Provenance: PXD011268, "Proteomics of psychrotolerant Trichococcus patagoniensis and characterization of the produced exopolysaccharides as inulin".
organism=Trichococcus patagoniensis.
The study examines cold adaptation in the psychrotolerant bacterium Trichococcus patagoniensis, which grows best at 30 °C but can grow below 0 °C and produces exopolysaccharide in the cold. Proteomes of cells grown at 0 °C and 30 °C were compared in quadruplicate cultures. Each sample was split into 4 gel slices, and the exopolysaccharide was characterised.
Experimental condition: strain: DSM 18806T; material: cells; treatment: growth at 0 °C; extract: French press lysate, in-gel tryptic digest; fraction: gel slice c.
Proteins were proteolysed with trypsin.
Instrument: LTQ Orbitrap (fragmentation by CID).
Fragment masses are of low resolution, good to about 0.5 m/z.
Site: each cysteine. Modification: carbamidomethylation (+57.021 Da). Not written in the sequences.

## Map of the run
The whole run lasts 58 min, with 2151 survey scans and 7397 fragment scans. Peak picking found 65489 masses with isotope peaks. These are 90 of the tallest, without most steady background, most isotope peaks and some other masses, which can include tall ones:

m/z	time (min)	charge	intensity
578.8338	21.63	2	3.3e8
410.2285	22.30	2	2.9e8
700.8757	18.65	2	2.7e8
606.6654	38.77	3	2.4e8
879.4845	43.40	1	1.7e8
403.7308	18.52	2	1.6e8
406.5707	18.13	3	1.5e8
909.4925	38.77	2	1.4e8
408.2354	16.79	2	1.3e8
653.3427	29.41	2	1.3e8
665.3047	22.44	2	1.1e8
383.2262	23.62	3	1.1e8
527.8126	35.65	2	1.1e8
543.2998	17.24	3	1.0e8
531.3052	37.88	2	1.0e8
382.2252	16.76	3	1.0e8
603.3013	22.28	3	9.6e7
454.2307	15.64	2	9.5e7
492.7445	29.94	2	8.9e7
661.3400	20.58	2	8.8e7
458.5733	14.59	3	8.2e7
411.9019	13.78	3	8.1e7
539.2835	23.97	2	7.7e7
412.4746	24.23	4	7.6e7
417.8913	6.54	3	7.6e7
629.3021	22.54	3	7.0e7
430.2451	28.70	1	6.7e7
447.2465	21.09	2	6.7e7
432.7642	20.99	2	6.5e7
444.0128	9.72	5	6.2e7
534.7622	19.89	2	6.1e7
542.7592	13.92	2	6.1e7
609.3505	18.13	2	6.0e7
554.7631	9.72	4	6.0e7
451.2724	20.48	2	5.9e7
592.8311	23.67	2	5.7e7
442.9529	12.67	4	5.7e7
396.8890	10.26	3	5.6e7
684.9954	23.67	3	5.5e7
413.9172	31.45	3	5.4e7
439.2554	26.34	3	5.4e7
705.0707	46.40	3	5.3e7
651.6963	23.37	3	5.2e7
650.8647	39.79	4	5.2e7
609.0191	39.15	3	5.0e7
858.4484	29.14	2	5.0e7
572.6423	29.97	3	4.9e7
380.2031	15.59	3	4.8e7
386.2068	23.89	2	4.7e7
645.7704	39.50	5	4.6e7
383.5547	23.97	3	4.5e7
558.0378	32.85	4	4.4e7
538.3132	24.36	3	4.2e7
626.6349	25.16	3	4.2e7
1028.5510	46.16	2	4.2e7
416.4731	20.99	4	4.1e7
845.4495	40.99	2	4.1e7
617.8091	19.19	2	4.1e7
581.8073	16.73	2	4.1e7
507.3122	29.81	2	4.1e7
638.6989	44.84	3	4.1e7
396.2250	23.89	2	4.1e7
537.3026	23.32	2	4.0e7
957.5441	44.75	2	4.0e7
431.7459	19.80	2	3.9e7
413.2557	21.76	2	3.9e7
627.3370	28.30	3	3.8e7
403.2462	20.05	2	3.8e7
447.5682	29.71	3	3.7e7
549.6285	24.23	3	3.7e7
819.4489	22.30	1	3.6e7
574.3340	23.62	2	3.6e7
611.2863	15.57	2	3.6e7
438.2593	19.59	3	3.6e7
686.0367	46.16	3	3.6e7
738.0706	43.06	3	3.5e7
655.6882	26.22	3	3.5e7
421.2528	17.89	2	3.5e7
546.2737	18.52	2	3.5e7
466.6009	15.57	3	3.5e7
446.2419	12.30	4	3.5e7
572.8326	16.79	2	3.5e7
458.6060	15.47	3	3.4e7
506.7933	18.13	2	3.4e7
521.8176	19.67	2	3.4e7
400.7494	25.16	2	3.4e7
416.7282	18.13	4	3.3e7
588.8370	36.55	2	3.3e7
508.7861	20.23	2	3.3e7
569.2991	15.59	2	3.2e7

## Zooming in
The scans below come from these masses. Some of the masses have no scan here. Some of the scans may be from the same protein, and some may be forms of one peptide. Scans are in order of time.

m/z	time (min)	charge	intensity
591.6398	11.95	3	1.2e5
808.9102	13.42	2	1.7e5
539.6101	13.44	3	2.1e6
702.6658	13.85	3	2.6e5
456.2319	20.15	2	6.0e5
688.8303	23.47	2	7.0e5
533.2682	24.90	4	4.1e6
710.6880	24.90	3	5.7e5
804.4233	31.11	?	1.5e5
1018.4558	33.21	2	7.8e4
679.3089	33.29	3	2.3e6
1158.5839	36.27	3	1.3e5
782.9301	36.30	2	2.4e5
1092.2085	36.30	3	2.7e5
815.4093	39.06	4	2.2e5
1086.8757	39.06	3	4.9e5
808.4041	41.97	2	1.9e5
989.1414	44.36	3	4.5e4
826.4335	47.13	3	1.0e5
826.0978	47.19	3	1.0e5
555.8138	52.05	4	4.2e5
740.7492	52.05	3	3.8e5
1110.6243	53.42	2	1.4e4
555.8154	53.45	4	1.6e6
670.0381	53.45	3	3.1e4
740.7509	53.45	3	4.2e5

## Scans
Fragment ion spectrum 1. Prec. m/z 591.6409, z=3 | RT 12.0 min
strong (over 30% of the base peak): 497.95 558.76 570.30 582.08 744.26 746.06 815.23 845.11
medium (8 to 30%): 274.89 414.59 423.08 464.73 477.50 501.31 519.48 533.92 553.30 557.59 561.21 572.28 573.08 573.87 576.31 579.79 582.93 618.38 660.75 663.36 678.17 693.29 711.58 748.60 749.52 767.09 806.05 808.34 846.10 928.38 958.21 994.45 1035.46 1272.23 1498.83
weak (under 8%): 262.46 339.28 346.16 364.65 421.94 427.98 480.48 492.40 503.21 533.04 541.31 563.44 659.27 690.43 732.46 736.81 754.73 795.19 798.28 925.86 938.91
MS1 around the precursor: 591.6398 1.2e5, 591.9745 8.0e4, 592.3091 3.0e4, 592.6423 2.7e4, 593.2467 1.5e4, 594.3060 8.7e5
Marked peaks:
m/z 274.89: y2+
m/z 501.31: y4+
m/z 744.26: y6+
m/z 815.23: y7+
m/z 928.38: y8+
m/z 464.73: y8++
m/z 693.29: y12++
m/z 746.06: b7+
m/z 845.11: b8+
m/z 423.08: b8++
m/z 958.21: b9+
m/z 579.79: b11++
m/z 1272.23: b12+
m/z 749.52: b14++
m/z 798.28: y7-NH3+
m/z 414.59: b8-NH3++ or b8-H2O++
m/z 846.10: b8+ 13C
Potential peptides:
1. SGS[+27.9949]KTEQVIAENPEKK (prob. 45%)
2. S[+27.9949]GSKTEQVIAENPEKK (prob. 40%)
The doubt is over which residue is modified.
Source protein: 6-phosphogluconate dehydrogenase, decarboxylating (C8U37_10721, A0A2T5ILF1)

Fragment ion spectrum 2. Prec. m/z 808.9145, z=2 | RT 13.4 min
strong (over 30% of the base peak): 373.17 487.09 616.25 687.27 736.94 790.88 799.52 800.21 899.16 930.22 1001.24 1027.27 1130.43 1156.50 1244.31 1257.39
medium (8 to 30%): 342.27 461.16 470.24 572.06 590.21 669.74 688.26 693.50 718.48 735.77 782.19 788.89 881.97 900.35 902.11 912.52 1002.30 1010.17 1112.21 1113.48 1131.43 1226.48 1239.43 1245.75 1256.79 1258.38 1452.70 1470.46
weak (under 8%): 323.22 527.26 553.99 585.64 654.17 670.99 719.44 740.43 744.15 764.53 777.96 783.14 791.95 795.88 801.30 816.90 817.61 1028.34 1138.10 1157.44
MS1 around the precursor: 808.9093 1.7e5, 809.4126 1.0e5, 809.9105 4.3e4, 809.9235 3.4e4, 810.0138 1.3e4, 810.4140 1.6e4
Marked peaks:
m/z 373.17: y3+
m/z 487.09: y4+
m/z 616.25: y5+
m/z 687.27: y6+
m/z 800.21: y7+
m/z 899.16: y8+
m/z 1027.27: y9+
m/z 1156.50: y10+
m/z 1257.39: y11+
m/z 693.50: y12++
m/z 736.94: y13++
m/z 461.16: b5+
m/z 590.21: b6+
m/z 930.22: b9+
m/z 1001.24: b10+
m/z 1130.43: b11+
m/z 1244.31: b12+
m/z 1470.46: b14+
m/z 735.77: b14++
m/z 782.19: y7-H2O+
m/z 1239.43: y11-H2O+
m/z 572.06: b6-H2O+
m/z 1113.48: b11-NH3+
m/z 1226.48: b12-H2O+
m/z 1452.70: b14-H2O+
m/z 799.52: parent-H2O++
m/z 688.26: y6+ 13C
m/z 801.30: y7+ 13C
m/z 900.35: y8+ 13C
m/z 1002.30: b10+ 13C
m/z 1028.34: y9+ 13C
m/z 1131.43: b11+ 13C
m/z 1157.44: y10+ 13C
m/z 1258.38: y11+ 13C
Potential peptides:
1. SGSKTEQVIAENPEK (prob. 99%)
Source protein: 6-phosphogluconate dehydrogenase, decarboxylating (C8U37_10721, A0A2T5ILF1)

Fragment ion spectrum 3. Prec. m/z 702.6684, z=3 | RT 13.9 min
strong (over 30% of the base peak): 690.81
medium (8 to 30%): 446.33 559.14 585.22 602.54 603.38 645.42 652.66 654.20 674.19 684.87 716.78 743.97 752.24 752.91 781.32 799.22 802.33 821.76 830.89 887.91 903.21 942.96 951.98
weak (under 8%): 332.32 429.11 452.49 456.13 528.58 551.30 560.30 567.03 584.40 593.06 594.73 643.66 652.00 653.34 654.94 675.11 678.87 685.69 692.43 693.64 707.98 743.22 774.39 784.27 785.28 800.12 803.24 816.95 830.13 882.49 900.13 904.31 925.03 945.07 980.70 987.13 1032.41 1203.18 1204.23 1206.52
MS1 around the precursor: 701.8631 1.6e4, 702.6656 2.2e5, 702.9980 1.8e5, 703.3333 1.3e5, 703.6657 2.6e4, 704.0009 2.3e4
Marked peaks:
m/z 446.33: y4+
m/z 559.14: y5+
m/z 674.19: y6+
m/z 802.33: y7+
m/z 903.21: y8+
m/z 1032.41: y9+
m/z 1206.52: y11+
m/z 654.20: y12++
m/z 752.24: y14++
m/z 816.95: y15++
m/z 925.03: y17++
m/z 799.22: b7+
m/z 602.54: b11++
m/z 652.66: b12++
m/z 716.78: b13++
m/z 774.39: b14++
m/z 830.89: b15++
m/z 887.91: b16++
m/z 951.98: b17++
m/z 429.11: y4-NH3+
m/z 784.27: y7-H2O+
m/z 456.13: b4-H2O+
m/z 585.22: b5-H2O+
m/z 781.32: b7-H2O+
m/z 821.76: b15-H2O++
m/z 942.96: b17-H2O++
m/z 675.11: y6+ 13C
m/z 800.12: b7+ 13C
m/z 803.24: y7+ 13C
m/z 904.31: y8+ 13C
Potential peptides:
1. EKDTEPVTSSETQDINQGK (prob. 99%)
Source protein: Putative Zn-dependent peptidase (C8U37_10732, A0A2T5ILG3)

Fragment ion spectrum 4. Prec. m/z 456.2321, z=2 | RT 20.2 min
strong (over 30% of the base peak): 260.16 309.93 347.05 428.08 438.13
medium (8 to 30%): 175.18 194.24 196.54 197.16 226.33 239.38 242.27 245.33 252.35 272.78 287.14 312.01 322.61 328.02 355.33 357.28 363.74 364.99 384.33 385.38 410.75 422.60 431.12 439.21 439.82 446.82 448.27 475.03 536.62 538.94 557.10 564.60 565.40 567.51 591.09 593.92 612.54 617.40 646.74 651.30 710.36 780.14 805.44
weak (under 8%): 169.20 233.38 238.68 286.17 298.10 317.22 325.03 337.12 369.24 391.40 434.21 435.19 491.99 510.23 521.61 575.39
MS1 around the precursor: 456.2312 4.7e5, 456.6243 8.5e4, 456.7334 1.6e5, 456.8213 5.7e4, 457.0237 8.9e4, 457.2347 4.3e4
Marked peaks: nothing assigned
Potential peptides: unknown

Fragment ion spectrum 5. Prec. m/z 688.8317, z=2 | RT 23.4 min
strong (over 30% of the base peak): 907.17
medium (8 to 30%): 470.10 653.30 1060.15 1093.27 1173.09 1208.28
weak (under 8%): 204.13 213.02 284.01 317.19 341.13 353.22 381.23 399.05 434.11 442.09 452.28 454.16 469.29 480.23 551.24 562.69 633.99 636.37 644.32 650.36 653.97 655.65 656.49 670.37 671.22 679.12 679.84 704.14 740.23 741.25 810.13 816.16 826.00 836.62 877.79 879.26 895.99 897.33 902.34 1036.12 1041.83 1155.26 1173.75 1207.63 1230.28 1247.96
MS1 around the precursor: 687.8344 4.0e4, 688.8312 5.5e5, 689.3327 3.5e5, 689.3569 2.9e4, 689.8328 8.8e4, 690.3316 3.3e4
Marked peaks:
m/z 480.23: y4+
m/z 551.24: y5+
m/z 810.13: y7+
m/z 907.17: y8+
m/z 454.16: y8++
m/z 1093.27: y10+
m/z 1208.28: y11+
m/z 653.30: y12++
m/z 284.01: b3+
m/z 470.10: b5+
m/z 826.00: b8+
m/z 897.33: b9+
m/z 1060.15: b10+
m/z 1173.09: b11+
m/z 1230.28: b12+
m/z 442.09: a5+
Potential peptides:
1. APDGEPCVAYIGK (prob. 99%)
Source protein: 6-phosphogluconate dehydrogenase, decarboxylating (C8U37_10721, A0A2T5ILF1)

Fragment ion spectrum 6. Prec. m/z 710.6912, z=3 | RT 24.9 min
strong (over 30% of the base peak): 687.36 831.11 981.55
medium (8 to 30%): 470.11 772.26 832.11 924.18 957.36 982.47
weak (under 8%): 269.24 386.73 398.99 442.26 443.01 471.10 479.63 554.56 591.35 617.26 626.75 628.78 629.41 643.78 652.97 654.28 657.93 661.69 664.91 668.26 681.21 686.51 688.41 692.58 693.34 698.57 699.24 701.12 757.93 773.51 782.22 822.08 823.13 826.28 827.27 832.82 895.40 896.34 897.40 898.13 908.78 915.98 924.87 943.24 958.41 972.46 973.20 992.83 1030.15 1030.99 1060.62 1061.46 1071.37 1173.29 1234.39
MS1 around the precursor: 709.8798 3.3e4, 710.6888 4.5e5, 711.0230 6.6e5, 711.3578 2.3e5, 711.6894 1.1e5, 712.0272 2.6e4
Compared with scan 5, this peptide measures about 753.40 Da heavier. The peaks in common include scan 5's b5+, b8+ and b11+. Moved by the same mass, divided by the ion's charge: that scan's y8++ to 831.11 (y16++ here).
Marked peaks:
m/z 772.26: y8+
m/z 386.73: y8++
m/z 957.36: y10+
m/z 617.26: y12++
m/z 652.97: y13++
m/z 782.22: y15++
m/z 831.11: y16++
m/z 895.40: y17++
m/z 924.18: y18++
m/z 981.55: y19++
m/z 687.36: y20+++
m/z 470.11: b5+
m/z 826.28: b8+
m/z 1173.29: b11+
m/z 471.10: b5+ 13C
m/z 958.41: y10+ 13C
Potential peptides:
1. APDGEPCVAYIGKGGAGHFVK (prob. 99%)
Source protein: 6-phosphogluconate dehydrogenase, decarboxylating (C8U37_10721, A0A2T5ILF1)

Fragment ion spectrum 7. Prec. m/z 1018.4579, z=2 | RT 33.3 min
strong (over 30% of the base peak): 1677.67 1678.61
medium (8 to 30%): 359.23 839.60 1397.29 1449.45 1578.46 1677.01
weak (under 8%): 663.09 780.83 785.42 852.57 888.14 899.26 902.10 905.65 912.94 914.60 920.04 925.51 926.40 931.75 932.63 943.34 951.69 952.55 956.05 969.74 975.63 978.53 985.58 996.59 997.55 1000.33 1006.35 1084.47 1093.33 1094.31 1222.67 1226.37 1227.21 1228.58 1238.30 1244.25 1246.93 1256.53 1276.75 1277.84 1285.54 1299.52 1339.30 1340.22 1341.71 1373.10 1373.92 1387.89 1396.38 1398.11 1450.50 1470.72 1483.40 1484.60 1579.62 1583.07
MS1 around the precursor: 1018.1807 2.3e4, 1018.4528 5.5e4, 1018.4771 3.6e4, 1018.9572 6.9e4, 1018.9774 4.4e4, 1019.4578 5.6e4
Marked peaks:
m/z 359.23: y3+
m/z 943.34: y8+
m/z 978.53: b8+
m/z 1093.33: b9+
m/z 1449.45: b12+
m/z 1578.46: b13+
m/z 1677.67: b14+
m/z 839.60: b14++
m/z 925.51: y8-H2O+
m/z 1094.31: b9+ 13C
m/z 1450.50: b12+ 13C
m/z 1579.62: b13+ 13C
m/z 1678.61: b14+ 13C
Potential peptides:
1. AGSYHFEWDKEVEVPQD (prob. 99%)
Source protein: 6-phosphogluconate dehydrogenase, decarboxylating (C8U37_10721, A0A2T5ILF1)

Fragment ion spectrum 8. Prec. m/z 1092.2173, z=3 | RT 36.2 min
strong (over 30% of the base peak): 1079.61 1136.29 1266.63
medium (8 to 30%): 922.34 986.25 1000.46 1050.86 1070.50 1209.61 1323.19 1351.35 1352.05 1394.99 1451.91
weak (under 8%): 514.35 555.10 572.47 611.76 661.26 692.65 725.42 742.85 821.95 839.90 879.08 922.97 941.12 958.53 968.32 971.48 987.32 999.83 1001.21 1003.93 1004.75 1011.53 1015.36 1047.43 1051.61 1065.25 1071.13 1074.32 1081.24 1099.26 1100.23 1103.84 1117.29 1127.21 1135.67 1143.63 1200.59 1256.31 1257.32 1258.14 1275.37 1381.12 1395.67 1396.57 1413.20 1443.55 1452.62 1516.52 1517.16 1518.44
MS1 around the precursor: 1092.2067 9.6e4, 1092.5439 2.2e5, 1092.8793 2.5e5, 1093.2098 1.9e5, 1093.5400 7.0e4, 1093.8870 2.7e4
Marked peaks:
m/z 514.35: y5+
m/z 661.26: y6+
m/z 958.53: y9+
m/z 1015.36: y10+
m/z 1143.63: y11+
m/z 821.95: y16++
m/z 879.08: y18++
m/z 922.34: y19++
m/z 1000.46: y21++
m/z 1050.86: y22++
m/z 1079.61: y23++
m/z 1136.29: y24++
m/z 1209.61: y25++
m/z 1266.63: y26++
m/z 1323.19: y27++
m/z 1352.05: y28++
m/z 1394.99: y29++
m/z 1451.91: y30++
m/z 1381.12: b28++
m/z 1070.50: y23-H2O++
m/z 725.42: b7-H2O+
Potential peptides:
1. ELENSGINFIGTGVSGGEEGALKGPSIM[+15.9949]PGGQR (prob. 99%)
Source protein: 6-phosphogluconate dehydrogenase, decarboxylating (C8U37_10721, A0A2T5ILF1)

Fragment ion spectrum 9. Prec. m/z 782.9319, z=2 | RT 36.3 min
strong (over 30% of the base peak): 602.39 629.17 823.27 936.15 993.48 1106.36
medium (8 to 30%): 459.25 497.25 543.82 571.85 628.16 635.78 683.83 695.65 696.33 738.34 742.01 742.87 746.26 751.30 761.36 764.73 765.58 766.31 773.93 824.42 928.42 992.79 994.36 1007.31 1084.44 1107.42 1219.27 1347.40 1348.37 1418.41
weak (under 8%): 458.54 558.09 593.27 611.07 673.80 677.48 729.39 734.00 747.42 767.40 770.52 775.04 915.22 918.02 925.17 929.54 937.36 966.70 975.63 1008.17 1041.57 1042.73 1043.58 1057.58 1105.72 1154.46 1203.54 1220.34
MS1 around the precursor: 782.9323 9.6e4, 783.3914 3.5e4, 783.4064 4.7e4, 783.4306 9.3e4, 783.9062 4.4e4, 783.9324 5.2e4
Marked peaks:
m/z 558.09: y5+
m/z 766.31: y7+
m/z 823.27: y8+
m/z 993.48: y10+
m/z 497.25: y10++
m/z 1203.54: y12+
m/z 602.39: y12++
m/z 683.83: y13++
m/z 571.85: b5+
m/z 742.01: b7+
m/z 1007.31: b10+
m/z 1219.27: b12+
m/z 1347.40: b13+
m/z 1418.41: b14+
m/z 611.07: b6-H2O+
m/z 629.17: y6+ or b6+
m/z 936.15: y9+ or b9+
m/z 1106.36: y11+ or b11+
m/z 773.93: parent-H2O++
m/z 742.87: b7+ 13C
m/z 767.40: y7+ 13C
m/z 824.42: y8+ 13C
m/z 994.36: y10+ 13C
m/z 1008.17: b10+ 13C
m/z 1220.34: b12+ 13C
m/z 1348.37: b13+ 13C
Potential peptides:
1. [-17.0265]-QSYPLGLGHAVLQAK (prob. 99%)
Source protein: UTP--glucose-1-phosphate uridylyltransferase (C8U37_106133, A0A2T5IMF1)

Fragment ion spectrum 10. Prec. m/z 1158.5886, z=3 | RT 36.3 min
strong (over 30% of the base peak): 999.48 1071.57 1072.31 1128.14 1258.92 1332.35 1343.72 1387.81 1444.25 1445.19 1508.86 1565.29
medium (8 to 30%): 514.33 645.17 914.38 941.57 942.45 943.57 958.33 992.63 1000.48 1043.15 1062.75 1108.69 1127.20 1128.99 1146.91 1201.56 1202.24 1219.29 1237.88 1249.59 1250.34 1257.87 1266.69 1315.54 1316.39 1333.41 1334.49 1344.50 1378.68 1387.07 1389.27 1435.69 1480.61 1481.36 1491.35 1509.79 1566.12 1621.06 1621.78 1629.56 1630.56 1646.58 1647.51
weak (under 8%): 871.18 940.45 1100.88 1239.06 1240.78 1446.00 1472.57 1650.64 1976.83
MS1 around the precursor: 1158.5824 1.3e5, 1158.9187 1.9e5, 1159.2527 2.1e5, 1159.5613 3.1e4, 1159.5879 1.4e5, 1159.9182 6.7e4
Marked peaks:
m/z 514.33: y5+
m/z 645.17: y6+
m/z 942.45: y9+
m/z 999.48: y10+
m/z 1240.78: y12+
m/z 914.38: y19++
m/z 992.63: y21++
m/z 1043.15: y22++
m/z 1071.57: y23++
m/z 1128.14: y24++
m/z 1201.56: y25++
m/z 1258.92: y26++
m/z 1343.72: y28++
m/z 1387.07: y29++
m/z 1444.25: y30++
m/z 1508.86: y31++
m/z 1565.29: y32++
m/z 958.33: b9+
m/z 1072.31: b10+
m/z 1219.29: b11+
m/z 1332.35: b12+
m/z 1646.58: b16+
m/z 1976.83: b20+
m/z 1237.88: b25++
m/z 1266.69: b26++
m/z 1650.64: b34++
m/z 1249.59: y26-H2O++
m/z 940.45: b9-H2O+
m/z 1202.24: b11-NH3+
m/z 1472.57: b14-H2O+
m/z 1108.69: b23-H2O++ or b23-NH3++
m/z 1480.61: b30++ or y15-NH3+
m/z 1629.56: y33++ or b16-NH3+
m/z 943.57: y9+ 13C
m/z 1000.48: y10+ 13C
m/z 1333.41: b12+ 13C
m/z 1647.51: b16+ 13C
Potential peptides:
1. SKELENSGINFIGTGVSGGEEGALKGPSIMPGGQR (prob. 99%)
Source protein: 6-phosphogluconate dehydrogenase, decarboxylating (C8U37_10721, A0A2T5ILF1)

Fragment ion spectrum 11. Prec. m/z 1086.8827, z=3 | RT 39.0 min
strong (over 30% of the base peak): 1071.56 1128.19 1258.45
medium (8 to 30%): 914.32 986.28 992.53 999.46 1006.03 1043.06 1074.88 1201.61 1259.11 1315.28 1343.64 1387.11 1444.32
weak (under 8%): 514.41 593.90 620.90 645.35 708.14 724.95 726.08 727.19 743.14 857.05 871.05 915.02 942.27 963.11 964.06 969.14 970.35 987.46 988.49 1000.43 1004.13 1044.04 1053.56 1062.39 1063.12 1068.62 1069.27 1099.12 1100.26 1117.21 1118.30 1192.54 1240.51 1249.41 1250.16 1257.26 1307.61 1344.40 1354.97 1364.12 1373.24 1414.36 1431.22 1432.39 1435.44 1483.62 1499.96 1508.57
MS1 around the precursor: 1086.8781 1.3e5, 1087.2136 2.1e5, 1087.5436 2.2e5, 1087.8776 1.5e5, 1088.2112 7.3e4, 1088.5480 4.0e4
Compared with scan 8, this peptide measures about 16.00 Da lighter. Shared peaks include that scan's y5+. Moved by the same mass, divided by the ion's charge: that scan's b28++ to 1373.24, y6+ to 645.35, y10+ to 999.46, y18++ to 871.05, y19++ to 914.32.
Marked peaks:
m/z 514.41: y5+
m/z 645.35: y6+
m/z 999.46: y10+
m/z 620.90: y12++
m/z 871.05: y18++
m/z 914.32: y19++
m/z 964.06: y20++
m/z 992.53: y21++
m/z 1043.06: y22++
m/z 1071.56: y23++
m/z 1128.19: y24++
m/z 1201.61: y25++
m/z 1258.45: y26++
m/z 1315.28: y27++
m/z 1343.64: y28++
m/z 1387.11: y29++
m/z 1444.32: y30++
m/z 1307.61: b27++
m/z 1373.24: b28++
m/z 1000.43: y10+ 13C
Potential peptides:
1. ELENSGINFIGTGVSGGEEGALKGPSIMPGGQR (prob. 99%)
Source protein: 6-phosphogluconate dehydrogenase, decarboxylating (C8U37_10721, A0A2T5ILF1)

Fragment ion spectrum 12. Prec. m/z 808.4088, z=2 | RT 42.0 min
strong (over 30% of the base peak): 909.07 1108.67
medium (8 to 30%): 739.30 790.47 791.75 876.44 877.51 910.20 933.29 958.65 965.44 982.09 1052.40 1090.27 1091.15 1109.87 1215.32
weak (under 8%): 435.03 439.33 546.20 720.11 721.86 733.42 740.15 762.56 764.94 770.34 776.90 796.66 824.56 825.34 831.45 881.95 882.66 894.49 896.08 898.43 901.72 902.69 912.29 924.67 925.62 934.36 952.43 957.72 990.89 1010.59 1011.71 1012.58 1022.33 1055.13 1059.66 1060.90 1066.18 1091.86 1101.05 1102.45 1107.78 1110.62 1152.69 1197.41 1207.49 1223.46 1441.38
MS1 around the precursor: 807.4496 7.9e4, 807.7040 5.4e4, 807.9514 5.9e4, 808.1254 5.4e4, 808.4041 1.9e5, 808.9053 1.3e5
Marked peaks:
m/z 435.03: y3+
m/z 720.11: y6+
m/z 894.49: y8+
m/z 965.44: y9+
m/z 1052.40: y10+
m/z 1215.32: y11+
m/z 876.44: y8-H2O+
m/z 1197.41: y11-H2O+
m/z 546.20: b5-H2O+
m/z 877.51: y8-H2O+ 13C
Potential peptides:
1. ESLAYSASSGLDFLR (prob. 99%)
Source protein: Putative Zn-dependent peptidase (C8U37_10732, A0A2T5ILG3)

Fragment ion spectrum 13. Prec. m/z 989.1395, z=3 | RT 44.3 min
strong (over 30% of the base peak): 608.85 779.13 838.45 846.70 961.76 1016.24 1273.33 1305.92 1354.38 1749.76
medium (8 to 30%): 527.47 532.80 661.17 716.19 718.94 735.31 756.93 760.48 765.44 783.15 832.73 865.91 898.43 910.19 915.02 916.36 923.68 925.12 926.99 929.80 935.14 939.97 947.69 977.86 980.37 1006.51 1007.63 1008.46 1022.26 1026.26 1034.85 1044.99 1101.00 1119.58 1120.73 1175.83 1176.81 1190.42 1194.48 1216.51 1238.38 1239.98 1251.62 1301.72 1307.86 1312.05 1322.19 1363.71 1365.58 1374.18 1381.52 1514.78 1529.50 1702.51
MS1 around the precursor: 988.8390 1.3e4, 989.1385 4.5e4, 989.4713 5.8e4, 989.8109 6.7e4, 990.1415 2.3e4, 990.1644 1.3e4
Marked peaks:
m/z 1022.26: y10+
m/z 1216.51: y12+
m/z 608.85: y12++
m/z 1273.33: y13+
m/z 718.94: y14++
m/z 832.73: y16++
m/z 1374.18: y26++
m/z 1301.72: b12+
m/z 1529.50: b14+
m/z 765.44: b14++
m/z 846.70: b15++
m/z 1749.76: b16+
m/z 923.68: b17++
m/z 1381.52: b26++
m/z 915.02: b17-H2O++
m/z 925.12: y18++ or y9+
m/z 1119.58: y11+ or b22-H2O++
Potential peptides:
1. AFDLGITHFDLANNYGPPPGSAEETFGK (prob. 90%)
Source protein: L-glyceraldehyde 3-phosphate reductase (C8U37_1211, A0A2T5ICM1)

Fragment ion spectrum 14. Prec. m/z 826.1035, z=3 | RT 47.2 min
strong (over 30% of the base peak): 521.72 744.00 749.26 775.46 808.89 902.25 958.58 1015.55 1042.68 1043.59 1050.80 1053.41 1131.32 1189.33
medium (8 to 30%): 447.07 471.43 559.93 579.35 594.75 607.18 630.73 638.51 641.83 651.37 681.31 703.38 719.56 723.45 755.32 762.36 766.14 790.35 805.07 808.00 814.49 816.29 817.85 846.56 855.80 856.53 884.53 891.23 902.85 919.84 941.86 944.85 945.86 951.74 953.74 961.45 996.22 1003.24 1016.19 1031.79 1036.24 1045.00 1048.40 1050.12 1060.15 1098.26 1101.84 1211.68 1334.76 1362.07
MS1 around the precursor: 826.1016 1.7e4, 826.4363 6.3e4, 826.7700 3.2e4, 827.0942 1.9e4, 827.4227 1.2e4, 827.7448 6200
Marked peaks:
m/z 447.07: y4+
m/z 855.80: y16++
m/z 919.84: y17++
m/z 638.51: b6+
m/z 1211.68: b11+
m/z 766.14: b14++
m/z 902.25: b17++
m/z 1015.55: b19++
m/z 1050.80: b20++
Potential peptides:
1. IVLAQLQDMQAGDFSDALIAQTK (prob. 90%)
Source protein: Putative Zn-dependent peptidase (C8U37_10732, A0A2T5ILG3)

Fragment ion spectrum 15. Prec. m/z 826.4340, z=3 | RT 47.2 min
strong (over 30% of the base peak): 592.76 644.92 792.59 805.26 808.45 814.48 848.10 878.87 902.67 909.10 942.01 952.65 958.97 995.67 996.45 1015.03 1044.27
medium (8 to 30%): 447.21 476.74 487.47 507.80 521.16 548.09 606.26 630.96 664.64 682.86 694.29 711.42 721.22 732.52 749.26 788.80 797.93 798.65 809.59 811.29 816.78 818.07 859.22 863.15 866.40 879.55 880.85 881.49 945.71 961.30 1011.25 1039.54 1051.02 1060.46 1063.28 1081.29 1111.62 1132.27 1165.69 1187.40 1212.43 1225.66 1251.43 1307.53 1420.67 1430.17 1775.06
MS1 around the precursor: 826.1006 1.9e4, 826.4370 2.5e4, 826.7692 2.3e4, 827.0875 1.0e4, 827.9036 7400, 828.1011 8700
Marked peaks:
m/z 447.21: y4+
m/z 798.65: y15++
m/z 881.49: b8+
m/z 606.26: b11++
m/z 902.67: b17++
m/z 958.97: b18++
m/z 1051.02: b20++
m/z 1165.69: b22++
Potential peptides:
1. IVLAQLQDMQAGDFSDALIAQTK with an M+1 precursor (prob. 60%)
Source protein: Putative Zn-dependent peptidase (C8U37_10732, A0A2T5ILG3), if the peptide is right

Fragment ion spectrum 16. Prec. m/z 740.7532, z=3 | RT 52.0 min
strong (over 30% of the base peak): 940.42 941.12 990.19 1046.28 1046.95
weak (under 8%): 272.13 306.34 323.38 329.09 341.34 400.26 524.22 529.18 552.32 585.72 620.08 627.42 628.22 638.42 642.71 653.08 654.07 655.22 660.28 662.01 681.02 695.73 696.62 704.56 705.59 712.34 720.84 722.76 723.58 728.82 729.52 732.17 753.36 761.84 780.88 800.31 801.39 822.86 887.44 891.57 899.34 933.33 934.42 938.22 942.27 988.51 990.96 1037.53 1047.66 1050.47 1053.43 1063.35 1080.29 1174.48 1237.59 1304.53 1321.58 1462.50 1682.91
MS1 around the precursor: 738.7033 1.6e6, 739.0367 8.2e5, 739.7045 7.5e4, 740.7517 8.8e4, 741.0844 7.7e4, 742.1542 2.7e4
Marked peaks:
m/z 272.13: y2+
m/z 400.26: y3+
m/z 529.18: y4+
m/z 800.31: y7+
m/z 1304.53: y11+
m/z 940.42: y16++
m/z 990.19: y17++
m/z 1046.95: y18++
m/z 341.34: b3+
m/z 1174.48: b10+
m/z 1321.58: b11+
m/z 712.34: y6-NH3+
m/z 801.39: y7+ 13C
Potential peptides:
1. KLVPTYTIEEFVASLEKPR (prob. 99%)
Source protein: 6-phosphogluconate dehydrogenase, decarboxylating (C8U37_10721, A0A2T5ILF1)

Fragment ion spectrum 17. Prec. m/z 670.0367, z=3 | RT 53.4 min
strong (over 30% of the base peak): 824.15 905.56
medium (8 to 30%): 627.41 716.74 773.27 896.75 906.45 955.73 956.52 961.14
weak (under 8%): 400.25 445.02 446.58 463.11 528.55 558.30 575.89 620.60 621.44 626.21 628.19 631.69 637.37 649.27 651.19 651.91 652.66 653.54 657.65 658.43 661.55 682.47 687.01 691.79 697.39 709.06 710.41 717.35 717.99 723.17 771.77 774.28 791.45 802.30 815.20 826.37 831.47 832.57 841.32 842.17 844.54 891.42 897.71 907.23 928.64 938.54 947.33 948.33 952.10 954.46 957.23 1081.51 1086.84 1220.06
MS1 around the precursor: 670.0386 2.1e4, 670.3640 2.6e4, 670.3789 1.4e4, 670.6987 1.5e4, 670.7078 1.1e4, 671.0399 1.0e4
Marked peaks:
m/z 400.25: y3+
m/z 928.64: y8+
m/z 716.74: y12++
m/z 773.27: y13++
m/z 824.15: y14++
m/z 905.56: y15++
m/z 955.73: y16++
m/z 463.11: b4+
m/z 896.75: y15-H2O++
m/z 558.30: b5-H2O+
Potential peptides:
1. PTYTIEEFVASLEKPRK (prob. 99%)
Source protein: 6-phosphogluconate dehydrogenase, decarboxylating (C8U37_10721, A0A2T5ILF1)

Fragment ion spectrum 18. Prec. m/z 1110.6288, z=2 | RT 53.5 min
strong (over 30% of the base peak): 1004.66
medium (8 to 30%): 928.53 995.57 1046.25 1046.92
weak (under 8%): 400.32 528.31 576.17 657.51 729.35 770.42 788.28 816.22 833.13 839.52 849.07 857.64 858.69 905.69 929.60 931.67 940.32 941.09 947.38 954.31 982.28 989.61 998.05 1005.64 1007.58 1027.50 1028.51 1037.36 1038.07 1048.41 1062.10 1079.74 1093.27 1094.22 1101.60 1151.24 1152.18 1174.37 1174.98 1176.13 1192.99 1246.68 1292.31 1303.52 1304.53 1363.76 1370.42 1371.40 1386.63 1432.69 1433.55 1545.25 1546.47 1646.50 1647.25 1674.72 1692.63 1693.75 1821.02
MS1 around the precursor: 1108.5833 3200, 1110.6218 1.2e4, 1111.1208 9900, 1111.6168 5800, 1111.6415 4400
Marked peaks:
m/z 400.32: y3+
m/z 528.31: y4+
m/z 857.64: y7+
m/z 928.53: y8+
m/z 1027.50: y9+
m/z 1303.52: y11+
m/z 1004.66: y17++
m/z 788.28: b7+
m/z 1046.25: b9+
m/z 1363.76: b12+
m/z 1692.63: b15+
m/z 1821.02: b16+
m/z 839.52: y7-H2O+
m/z 995.57: y17-H2O++
m/z 1674.72: b15-H2O+
m/z 1101.60: parent-H2O++
m/z 858.69: y7+ 13C
m/z 929.60: y8+ 13C
m/z 1304.53: y11+ 13C
m/z 1693.75: b15+ 13C
Potential peptides:
1. LVPTYTIEEFVASLEKPRK (prob. 99%)
Source protein: 6-phosphogluconate dehydrogenase, decarboxylating (C8U37_10721, A0A2T5ILF1)

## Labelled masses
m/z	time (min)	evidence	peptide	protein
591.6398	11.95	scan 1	SGS[+27.9949]KTEQVIAENPEKK (site uncertain)	6-phosphogluconate dehydrogenase, decarboxylating (A0A2T5ILF1)
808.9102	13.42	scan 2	SGSKTEQVIAENPEK	6-phosphogluconate dehydrogenase, decarboxylating (A0A2T5ILF1)
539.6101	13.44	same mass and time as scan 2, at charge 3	SGSKTEQVIAENPEK	6-phosphogluconate dehydrogenase, decarboxylating (A0A2T5ILF1)
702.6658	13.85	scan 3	EKDTEPVTSSETQDINQGK	Putative Zn-dependent peptidase (A0A2T5ILG3)
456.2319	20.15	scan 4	unlabelled	-
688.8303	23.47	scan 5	APDGEPCVAYIGK	6-phosphogluconate dehydrogenase, decarboxylating (A0A2T5ILF1)
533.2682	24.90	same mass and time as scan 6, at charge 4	APDGEPCVAYIGKGGAGHFVK	6-phosphogluconate dehydrogenase, decarboxylating (A0A2T5ILF1)
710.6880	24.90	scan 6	APDGEPCVAYIGKGGAGHFVK	6-phosphogluconate dehydrogenase, decarboxylating (A0A2T5ILF1)
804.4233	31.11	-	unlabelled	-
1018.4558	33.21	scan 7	AGSYHFEWDKEVEVPQD	6-phosphogluconate dehydrogenase, decarboxylating (A0A2T5ILF1)
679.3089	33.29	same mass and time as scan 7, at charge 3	AGSYHFEWDKEVEVPQD	6-phosphogluconate dehydrogenase, decarboxylating (A0A2T5ILF1)
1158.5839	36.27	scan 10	SKELENSGINFIGTGVSGGEEGALKGPSIMPGGQR	6-phosphogluconate dehydrogenase, decarboxylating (A0A2T5ILF1)
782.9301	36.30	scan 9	[-17.0265]-QSYPLGLGHAVLQAK	UTP--glucose-1-phosphate uridylyltransferase (A0A2T5IMF1)
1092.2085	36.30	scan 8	ELENSGINFIGTGVSGGEEGALKGPSIM[+15.9949]PGGQR	6-phosphogluconate dehydrogenase, decarboxylating (A0A2T5ILF1)
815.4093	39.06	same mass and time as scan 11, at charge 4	ELENSGINFIGTGVSGGEEGALKGPSIMPGGQR	6-phosphogluconate dehydrogenase, decarboxylating (A0A2T5ILF1)
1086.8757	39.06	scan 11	ELENSGINFIGTGVSGGEEGALKGPSIMPGGQR	6-phosphogluconate dehydrogenase, decarboxylating (A0A2T5ILF1)
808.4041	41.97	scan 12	ESLAYSASSGLDFLR	Putative Zn-dependent peptidase (A0A2T5ILG3)
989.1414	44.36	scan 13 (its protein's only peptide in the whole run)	AFDLGITHFDLANNYGPPPGSAEETFGK	L-glyceraldehyde 3-phosphate reductase (A0A2T5ICM1) (rests on one peptide)
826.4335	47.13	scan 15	IVLAQLQDMQAGDFSDALIAQTK with an M+1 precursor (uncertain)	Putative Zn-dependent peptidase (A0A2T5ILG3), if the peptide is right
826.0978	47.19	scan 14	IVLAQLQDMQAGDFSDALIAQTK	Putative Zn-dependent peptidase (A0A2T5ILG3)
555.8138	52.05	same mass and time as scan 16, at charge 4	KLVPTYTIEEFVASLEKPR	6-phosphogluconate dehydrogenase, decarboxylating (A0A2T5ILF1)
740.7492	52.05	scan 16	KLVPTYTIEEFVASLEKPR	6-phosphogluconate dehydrogenase, decarboxylating (A0A2T5ILF1)
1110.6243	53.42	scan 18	LVPTYTIEEFVASLEKPRK	6-phosphogluconate dehydrogenase, decarboxylating (A0A2T5ILF1)
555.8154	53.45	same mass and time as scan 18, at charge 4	LVPTYTIEEFVASLEKPRK	6-phosphogluconate dehydrogenase, decarboxylating (A0A2T5ILF1)
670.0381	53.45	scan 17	PTYTIEEFVASLEKPRK	6-phosphogluconate dehydrogenase, decarboxylating (A0A2T5ILF1)
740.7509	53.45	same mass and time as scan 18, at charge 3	LVPTYTIEEFVASLEKPRK	6-phosphogluconate dehydrogenase, decarboxylating (A0A2T5ILF1)

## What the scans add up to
- Scans 1, 2, 5, 6, 7, 8, 10, 11, 16, 17 and 18: 10 peptides of 6-phosphogluconate dehydrogenase, decarboxylating (C8U37_10721, A0A2T5ILF1). These scans cover residues 35-69, 112-146, 163-183 and 462-478 of its 478 residues.
- Scans 3, 12 and 14: 3 peptides of Putative Zn-dependent peptidase (C8U37_10732, A0A2T5ILG3). These scans cover residues 235-253, 295-309 and 329-351 of its 422 residues. Scan 15 may belong here too.